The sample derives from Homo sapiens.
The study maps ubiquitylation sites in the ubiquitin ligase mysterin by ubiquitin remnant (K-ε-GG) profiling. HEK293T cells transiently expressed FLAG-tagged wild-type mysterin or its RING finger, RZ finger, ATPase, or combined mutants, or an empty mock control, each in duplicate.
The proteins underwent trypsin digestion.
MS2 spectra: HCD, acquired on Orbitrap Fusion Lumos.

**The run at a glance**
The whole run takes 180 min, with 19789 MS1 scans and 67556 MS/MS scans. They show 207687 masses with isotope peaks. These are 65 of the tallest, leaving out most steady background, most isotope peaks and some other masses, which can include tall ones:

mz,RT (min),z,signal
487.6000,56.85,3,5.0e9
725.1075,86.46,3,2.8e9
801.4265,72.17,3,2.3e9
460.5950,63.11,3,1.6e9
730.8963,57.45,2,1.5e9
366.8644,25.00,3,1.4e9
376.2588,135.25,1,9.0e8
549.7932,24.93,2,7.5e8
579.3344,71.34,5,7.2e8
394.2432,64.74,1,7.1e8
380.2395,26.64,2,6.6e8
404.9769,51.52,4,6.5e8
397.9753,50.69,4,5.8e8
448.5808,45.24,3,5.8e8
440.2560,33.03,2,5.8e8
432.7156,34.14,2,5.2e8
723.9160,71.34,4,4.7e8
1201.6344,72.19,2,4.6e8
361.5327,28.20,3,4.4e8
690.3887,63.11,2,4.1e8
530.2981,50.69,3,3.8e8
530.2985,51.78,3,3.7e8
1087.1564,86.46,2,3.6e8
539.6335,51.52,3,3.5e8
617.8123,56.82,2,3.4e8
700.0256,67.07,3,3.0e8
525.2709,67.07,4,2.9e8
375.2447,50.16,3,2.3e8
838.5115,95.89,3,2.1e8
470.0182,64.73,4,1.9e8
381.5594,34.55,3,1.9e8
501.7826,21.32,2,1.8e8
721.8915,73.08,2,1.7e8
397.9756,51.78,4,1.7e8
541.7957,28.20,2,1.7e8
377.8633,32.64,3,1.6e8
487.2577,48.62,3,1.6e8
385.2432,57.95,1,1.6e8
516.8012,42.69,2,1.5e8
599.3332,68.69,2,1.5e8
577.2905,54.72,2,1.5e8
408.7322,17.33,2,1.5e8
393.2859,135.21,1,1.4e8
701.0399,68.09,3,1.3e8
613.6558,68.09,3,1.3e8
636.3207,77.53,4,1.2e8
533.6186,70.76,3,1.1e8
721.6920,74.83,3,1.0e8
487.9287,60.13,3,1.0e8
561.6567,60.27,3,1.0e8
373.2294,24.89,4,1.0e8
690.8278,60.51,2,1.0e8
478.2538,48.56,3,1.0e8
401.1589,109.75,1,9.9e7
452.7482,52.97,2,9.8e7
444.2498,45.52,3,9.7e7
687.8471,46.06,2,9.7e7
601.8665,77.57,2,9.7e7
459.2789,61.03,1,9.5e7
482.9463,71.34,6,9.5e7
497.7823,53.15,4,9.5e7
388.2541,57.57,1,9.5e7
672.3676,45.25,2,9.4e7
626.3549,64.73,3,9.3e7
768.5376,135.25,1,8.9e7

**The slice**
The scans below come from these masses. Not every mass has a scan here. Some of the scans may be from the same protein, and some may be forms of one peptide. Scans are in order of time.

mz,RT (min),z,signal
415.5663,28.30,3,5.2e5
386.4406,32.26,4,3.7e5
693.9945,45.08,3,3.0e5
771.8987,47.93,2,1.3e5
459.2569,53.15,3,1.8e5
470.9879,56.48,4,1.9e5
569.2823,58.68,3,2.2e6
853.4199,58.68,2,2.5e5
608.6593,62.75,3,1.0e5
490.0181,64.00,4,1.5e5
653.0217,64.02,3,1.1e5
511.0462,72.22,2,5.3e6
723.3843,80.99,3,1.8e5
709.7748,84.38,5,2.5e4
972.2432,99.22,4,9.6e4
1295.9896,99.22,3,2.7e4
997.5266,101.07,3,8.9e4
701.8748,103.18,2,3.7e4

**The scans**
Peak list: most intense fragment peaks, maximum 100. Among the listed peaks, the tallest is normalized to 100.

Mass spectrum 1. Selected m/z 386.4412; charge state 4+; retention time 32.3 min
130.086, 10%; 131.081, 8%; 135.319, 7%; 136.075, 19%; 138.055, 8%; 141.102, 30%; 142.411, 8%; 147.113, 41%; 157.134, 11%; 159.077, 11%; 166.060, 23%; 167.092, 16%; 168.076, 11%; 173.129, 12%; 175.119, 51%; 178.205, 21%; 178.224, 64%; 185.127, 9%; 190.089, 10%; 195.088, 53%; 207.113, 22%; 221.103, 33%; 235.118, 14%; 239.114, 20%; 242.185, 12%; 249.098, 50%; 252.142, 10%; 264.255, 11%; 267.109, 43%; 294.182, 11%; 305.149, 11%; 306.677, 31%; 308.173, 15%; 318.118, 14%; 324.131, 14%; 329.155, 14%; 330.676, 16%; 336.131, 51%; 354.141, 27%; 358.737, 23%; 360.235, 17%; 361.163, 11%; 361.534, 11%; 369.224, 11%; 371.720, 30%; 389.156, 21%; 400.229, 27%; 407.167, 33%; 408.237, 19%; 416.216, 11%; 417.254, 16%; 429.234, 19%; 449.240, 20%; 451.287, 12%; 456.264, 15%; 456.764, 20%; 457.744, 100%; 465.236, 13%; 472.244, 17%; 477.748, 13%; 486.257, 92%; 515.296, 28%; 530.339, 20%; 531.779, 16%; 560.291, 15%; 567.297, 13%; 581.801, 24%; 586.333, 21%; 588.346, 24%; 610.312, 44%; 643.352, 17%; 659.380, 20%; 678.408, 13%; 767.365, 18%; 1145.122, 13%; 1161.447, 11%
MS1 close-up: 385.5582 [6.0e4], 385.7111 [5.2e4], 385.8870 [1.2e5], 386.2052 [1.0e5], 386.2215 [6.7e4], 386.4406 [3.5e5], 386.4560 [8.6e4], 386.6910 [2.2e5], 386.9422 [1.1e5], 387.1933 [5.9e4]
Possible identities:
- EHSAFGDRPEK(gg)R	0.99
Source protein: Protein transport protein Sec16A (SEC16A, O15027)
Fragment matches:
- 175.119: y1
- 417.254: y2
- 643.352: y4
- 400.229: y5^2+
- 457.744: y6^2+
- 486.257: y7^2+
- 267.109: b2
- 354.141: b3
- 477.748: y7-17^2+
- 249.098: b2-18
- 336.131: b3-18
- 407.167: b4-18
- 239.114: a2
- 329.155: int. GDR

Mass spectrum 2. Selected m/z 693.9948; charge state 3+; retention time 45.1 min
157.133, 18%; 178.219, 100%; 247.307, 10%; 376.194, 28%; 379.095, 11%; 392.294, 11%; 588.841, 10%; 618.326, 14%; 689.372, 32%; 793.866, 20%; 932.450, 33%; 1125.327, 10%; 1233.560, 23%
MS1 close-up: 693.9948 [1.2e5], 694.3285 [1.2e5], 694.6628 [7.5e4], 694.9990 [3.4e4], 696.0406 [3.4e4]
Possible identities:
- ALYEQNQSDVNEAK(gg)SGGR	0.90
Source protein: DNA replication complex GINS protein PSF1 (GINS1, Q14691)
Fragment matches:
- 376.194: y4
- 618.326: y5
- 689.372: y6
- 932.450: y8
- 1233.560: y11
- 793.866: y14-17^2+
- 157.133: a2

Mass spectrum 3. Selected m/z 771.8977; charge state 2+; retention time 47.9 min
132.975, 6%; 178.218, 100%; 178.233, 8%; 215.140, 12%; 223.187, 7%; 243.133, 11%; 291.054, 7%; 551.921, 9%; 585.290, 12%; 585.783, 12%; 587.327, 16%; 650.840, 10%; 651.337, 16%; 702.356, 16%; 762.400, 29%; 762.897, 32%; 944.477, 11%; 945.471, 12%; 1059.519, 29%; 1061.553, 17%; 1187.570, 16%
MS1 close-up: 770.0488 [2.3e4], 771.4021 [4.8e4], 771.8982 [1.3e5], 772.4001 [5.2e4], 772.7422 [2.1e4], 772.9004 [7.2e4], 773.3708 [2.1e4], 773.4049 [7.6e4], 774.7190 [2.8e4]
Possible identities:
- EILQDK(gg)DGLNQR	0.99
Source protein: Nucleolar protein 6 (NOL6, Q9H6R4)
Fragment matches:
- 587.327: y5
- 702.356: y6
- 944.477: y7
- 1059.519: y8
- 1187.570: y9
- 650.840: y10^2+
- 243.133: b2
- 585.290: y9-18^2+
- 585.783: y9-17^2+
- 215.140: a2
- 762.897: parent-18^2+

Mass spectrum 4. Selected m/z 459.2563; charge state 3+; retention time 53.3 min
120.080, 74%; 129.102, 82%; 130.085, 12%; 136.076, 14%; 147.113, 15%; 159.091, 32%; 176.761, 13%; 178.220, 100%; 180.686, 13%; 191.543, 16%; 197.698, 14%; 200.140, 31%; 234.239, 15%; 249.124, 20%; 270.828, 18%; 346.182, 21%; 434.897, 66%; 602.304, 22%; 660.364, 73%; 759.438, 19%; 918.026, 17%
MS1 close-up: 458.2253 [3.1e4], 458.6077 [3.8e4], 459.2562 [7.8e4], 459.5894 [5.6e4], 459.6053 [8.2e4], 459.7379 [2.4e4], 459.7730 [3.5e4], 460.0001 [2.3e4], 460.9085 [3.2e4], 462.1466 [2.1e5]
Possible identities: no reliable match

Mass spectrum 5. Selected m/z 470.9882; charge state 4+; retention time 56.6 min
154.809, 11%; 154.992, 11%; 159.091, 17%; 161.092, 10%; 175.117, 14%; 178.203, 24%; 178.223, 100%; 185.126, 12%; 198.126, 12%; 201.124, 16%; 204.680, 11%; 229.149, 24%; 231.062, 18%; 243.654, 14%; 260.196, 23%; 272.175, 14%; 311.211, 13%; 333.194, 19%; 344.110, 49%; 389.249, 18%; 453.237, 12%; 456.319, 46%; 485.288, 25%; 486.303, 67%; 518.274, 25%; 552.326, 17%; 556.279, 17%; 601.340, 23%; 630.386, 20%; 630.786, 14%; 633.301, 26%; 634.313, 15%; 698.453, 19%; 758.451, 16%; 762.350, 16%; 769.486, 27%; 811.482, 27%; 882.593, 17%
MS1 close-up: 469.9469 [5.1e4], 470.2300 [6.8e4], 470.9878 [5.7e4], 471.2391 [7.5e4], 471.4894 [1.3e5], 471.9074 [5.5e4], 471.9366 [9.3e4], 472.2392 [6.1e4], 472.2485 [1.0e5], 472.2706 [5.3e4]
Possible identities:
- KGWLTK(gg)QYEDGQWK	0.75
- K(gg)GWLTKQYEDGQWK	0.15
Source protein: Myosin phosphatase Rho-interacting protein (MPRIP, Q6WCQ1)
Fragment matches for the first candidate:
- 333.194: y2
- 518.274: y4
- 633.301: y5
- 762.350: y6
- 485.288: b4
- 159.091: immonium W

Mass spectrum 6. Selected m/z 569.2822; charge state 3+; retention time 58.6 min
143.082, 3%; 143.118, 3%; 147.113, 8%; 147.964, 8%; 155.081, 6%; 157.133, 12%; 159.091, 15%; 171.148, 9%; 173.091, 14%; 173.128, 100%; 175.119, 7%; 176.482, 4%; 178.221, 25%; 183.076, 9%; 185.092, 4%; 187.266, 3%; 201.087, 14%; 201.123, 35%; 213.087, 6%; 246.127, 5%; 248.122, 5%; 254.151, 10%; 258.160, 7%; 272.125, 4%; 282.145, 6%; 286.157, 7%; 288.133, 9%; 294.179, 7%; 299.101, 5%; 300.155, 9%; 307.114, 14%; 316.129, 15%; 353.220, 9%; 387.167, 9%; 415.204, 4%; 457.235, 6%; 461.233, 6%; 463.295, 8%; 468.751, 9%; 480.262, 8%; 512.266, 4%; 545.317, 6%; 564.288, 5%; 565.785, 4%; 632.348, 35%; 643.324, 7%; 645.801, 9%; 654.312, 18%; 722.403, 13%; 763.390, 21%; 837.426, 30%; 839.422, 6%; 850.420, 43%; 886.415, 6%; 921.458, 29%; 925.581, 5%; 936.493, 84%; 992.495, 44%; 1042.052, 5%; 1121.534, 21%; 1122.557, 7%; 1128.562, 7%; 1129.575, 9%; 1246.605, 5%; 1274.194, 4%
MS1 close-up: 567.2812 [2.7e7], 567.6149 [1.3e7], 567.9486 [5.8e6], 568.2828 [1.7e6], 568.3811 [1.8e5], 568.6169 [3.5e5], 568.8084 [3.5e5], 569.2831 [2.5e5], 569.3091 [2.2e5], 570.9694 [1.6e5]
Possible identities:
- EAVVWEAASMSQK(gg)R	0.99
Source protein: Nucleolar protein 6 (NOL6, Q9H6R4)
Fragment matches:
- 175.119: y1
- 545.317: y3
- 632.348: y4
- 763.390: y5
- 850.420: y6
- 921.458: y7
- 461.233: y7^2+
- 992.495: y8
- 1121.534: y9
- 654.312: y10^2+
- 201.087: b2
- 300.155: b3
- 645.801: y10-17^2+
- 183.076: b2-18
- 282.145: b3-18
- 173.091: a2
- 272.125: int. EAA
- 387.167: int. WEA
- 159.091: immonium W

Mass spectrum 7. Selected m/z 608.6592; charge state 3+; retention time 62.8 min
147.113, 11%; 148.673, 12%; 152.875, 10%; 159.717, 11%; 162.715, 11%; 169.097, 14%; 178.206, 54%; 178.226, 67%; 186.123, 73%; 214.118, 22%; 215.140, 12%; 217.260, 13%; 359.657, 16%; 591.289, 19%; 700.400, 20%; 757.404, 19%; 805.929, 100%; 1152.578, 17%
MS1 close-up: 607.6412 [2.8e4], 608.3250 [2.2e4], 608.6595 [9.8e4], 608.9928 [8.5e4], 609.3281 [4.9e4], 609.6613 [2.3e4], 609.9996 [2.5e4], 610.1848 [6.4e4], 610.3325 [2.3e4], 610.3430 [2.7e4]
Possible identities:
- NVPNLHVMK(gg)AMQSLK	0.55
- something else	0.45
Source protein: Small ribosomal subunit protein eS10 (RPS10, P46783) (or a close relative), if the peptide is right
Fragment matches:
- 147.113: y1
- 757.404: y12^2+
- 805.929: y13^2+
- 214.118: b2
- 186.123: a2

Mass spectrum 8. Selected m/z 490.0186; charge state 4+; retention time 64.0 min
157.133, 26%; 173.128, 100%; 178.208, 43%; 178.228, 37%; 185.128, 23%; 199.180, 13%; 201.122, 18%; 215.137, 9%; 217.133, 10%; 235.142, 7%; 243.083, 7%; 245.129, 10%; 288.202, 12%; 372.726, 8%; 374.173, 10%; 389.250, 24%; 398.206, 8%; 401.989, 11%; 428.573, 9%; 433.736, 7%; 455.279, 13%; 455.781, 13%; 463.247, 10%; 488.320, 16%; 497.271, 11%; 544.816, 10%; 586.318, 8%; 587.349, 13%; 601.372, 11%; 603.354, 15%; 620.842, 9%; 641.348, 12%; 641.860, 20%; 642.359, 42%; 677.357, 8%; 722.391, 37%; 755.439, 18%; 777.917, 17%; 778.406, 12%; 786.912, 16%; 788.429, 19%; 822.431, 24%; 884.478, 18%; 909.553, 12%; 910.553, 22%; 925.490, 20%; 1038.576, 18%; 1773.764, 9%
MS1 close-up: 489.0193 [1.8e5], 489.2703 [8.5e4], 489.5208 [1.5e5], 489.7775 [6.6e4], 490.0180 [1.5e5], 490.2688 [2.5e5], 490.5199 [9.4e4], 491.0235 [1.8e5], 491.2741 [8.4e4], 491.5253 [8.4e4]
Possible identities:
- SILAEYK(gg)IHNADVTLR	0.99
Source protein: Developmentally-regulated GTP-binding protein 1 (DRG1, Q9Y295)
Fragment matches:
- 288.202: y2
- 389.250: y3
- 488.320: y4
- 603.354: y5
- 788.429: y7
- 925.490: y8
- 463.247: y8^2+
- 1038.576: y9
- 722.391: y11^2+
- 786.912: y12^2+
- 822.431: y13^2+
- 586.318: y14^3+
- 201.122: b2
- 677.357: b6
- 777.917: y12-18^2+
- 778.406: y12-17^2+
- 173.128: a2
- 157.133: int. LA-28
- 185.128: int. LA

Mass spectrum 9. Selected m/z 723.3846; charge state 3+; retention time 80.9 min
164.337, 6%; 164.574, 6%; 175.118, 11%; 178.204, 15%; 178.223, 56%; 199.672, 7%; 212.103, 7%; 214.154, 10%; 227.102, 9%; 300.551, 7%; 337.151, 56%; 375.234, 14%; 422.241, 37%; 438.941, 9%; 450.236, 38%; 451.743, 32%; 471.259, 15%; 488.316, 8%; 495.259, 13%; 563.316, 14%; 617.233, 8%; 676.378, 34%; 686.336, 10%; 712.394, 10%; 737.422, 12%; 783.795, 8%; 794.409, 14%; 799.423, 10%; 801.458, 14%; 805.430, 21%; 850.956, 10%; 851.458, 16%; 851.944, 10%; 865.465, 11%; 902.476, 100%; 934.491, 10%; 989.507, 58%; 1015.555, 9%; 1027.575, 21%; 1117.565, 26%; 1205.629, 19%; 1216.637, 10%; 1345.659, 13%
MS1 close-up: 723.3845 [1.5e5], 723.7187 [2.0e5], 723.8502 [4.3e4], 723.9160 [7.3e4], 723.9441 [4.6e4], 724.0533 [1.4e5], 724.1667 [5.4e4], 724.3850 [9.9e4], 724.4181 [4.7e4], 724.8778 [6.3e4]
Possible identities:
- EPQILK(gg)EVQSPEGMISLR	0.99
Source protein: Nucleolar protein 6 (NOL6, Q9H6R4)
Fragment matches:
- 175.118: y1
- 375.234: y3
- 488.316: y4
- 676.378: y6
- 805.430: y7
- 902.476: y8
- 451.743: y8^2+
- 989.507: y9
- 495.259: y9^2+
- 1117.565: y10
- 1216.637: y11
- 1345.659: y12
- 794.409: y13^2+
- 850.956: y14^2+
- 227.102: b2
- 337.151: b3-18
- 450.236: b4-18
- 563.316: b5-18
- 934.491: b7-18
- 471.259: int. K(gg)EV
- 851.458: y14^2+ isotope

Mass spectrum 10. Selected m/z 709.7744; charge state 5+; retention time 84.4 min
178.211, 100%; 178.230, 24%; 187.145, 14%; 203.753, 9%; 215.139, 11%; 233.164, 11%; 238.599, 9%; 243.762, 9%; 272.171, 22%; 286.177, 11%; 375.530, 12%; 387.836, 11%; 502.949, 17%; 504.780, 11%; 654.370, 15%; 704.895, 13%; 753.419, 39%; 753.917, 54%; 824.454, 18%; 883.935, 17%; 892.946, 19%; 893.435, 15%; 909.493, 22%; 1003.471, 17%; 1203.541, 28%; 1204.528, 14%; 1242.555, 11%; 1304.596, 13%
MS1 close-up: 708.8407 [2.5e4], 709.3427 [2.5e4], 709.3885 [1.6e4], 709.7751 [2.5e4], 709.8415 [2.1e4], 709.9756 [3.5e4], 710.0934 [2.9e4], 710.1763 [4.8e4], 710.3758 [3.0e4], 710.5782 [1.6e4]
Possible identities:
- LFDPQLK(gg)EKPEEESLAAPTWLVHLQQVER	0.45
- LFDPQLKEK(gg)PEEESLAAPTWLVHLQQVER	0.45
Source protein: Protein transport protein Sec16A (SEC16A, O15027)
Fragment matches for the first candidate:
- 909.493: y7
- 504.780: y8^2+
- 654.370: y10^2+
- 704.895: y11^2+
- 753.419: y12^2+
- 824.454: y14^2+
- 892.946: b14^2+
- 883.935: b14-18^2+
- 233.164: a2
- 753.917: y12^2+ isotope

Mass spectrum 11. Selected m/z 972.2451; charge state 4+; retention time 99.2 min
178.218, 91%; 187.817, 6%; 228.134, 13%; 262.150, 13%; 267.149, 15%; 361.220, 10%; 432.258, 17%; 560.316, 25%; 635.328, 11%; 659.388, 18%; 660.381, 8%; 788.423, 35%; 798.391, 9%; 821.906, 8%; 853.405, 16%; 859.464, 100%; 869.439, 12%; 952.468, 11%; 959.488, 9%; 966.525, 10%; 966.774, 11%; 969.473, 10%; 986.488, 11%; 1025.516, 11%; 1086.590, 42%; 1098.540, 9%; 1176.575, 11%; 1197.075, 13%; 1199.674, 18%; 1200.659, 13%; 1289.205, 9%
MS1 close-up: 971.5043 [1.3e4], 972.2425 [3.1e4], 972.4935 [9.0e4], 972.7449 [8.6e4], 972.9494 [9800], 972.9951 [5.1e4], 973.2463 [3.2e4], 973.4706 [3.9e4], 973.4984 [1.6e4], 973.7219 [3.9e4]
Possible identities:
- FFTGSLAEVEK(gg)SNSQVVEEQSYLLNIAEVQAVSR	0.90
Source protein: E3 ubiquitin-protein ligase TRIM32 (TRIM32, Q13049)
Fragment matches:
- 262.150: y2
- 361.220: y3
- 432.258: y4
- 560.316: y5
- 659.388: y6
- 788.423: y7
- 859.464: y8
- 1086.590: y10
- 1199.674: y11
- 853.405: b8
- 952.468: b9
- 969.473: b17^2+
- 1098.540: b19^2+
- 635.328: b6-18
- 1197.075: b21-18^2+
- 267.149: a2
- 228.134: int. QV

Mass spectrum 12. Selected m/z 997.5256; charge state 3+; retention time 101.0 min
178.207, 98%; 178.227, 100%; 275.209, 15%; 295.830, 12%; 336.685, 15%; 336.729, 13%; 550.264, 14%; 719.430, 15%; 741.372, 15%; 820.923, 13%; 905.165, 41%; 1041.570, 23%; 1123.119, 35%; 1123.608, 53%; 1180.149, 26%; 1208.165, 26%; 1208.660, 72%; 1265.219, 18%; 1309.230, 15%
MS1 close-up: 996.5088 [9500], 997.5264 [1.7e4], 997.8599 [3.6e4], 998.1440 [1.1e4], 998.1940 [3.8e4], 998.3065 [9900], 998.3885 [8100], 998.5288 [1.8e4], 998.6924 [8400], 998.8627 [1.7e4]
Possible identities: not identified

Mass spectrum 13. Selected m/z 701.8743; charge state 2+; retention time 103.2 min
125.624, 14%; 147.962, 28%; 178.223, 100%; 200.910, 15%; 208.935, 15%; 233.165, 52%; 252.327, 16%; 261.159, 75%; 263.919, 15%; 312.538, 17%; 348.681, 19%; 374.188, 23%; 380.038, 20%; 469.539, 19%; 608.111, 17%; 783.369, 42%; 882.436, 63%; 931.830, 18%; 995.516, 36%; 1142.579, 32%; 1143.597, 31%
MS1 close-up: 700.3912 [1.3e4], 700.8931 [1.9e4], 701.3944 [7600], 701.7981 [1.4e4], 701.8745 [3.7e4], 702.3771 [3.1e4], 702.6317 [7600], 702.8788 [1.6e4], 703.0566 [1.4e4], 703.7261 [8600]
Possible identities:
- FLFLVSTFDWK	0.90
Source protein: Nucleolar protein 6 (NOL6, Q9H6R4)
Fragment matches:
- 783.369: y6
- 882.436: y7
- 995.516: y8
- 1142.579: y9
- 261.159: b2
- 233.165: a2

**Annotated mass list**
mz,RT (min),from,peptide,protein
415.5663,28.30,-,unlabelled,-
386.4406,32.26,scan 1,EHSAFGDRPEK(gg)R,SEC16A
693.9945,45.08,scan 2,ALYEQNQSDVNEAK(gg)SGGR,GINS1
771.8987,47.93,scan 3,EILQDK(gg)DGLNQR,NOL6
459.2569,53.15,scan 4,unlabelled,-
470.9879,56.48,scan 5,KGWLTK(gg)QYEDGQWK (site uncertain),MPRIP
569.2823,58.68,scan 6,EAVVWEAASMSQK(gg)R,NOL6
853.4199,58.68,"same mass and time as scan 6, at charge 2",EAVVWEAASMSQK(gg)R,NOL6
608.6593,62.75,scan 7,NVPNLHVMK(gg)AMQSLK (uncertain),"RPS10 (or a close relative), if the peptide is right"
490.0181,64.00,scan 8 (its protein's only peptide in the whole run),SILAEYK(gg)IHNADVTLR,DRG1 (rests on one peptide)
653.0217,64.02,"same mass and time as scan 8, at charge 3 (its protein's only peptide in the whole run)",SILAEYK(gg)IHNADVTLR,DRG1 (rests on one peptide)
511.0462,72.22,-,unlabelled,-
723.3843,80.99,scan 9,EPQILK(gg)EVQSPEGMISLR,NOL6
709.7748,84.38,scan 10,LFDPQLK(gg)EKPEEESLAAPTWLVHLQQVER (site uncertain),SEC16A
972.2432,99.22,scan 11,FFTGSLAEVEK(gg)SNSQVVEEQSYLLNIAEVQAVSR,TRIM32
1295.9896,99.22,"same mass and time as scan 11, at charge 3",FFTGSLAEVEK(gg)SNSQVVEEQSYLLNIAEVQAVSR,TRIM32
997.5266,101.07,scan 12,unlabelled,-
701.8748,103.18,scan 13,FLFLVSTFDWK,NOL6

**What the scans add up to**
- Scans 1 and 10: 2 peptides of Protein transport protein Sec16A (SEC16A, O15027). These scans cover residues 1303-1314 and 1857-1885 of its 2357 residues.
- Scans 3, 6, 9 and 13: 4 peptides of Nucleolar protein 6 (NOL6, Q9H6R4). These scans cover residues 187-198, 599-612, 802-819 and 903-913 of its 1146 residues.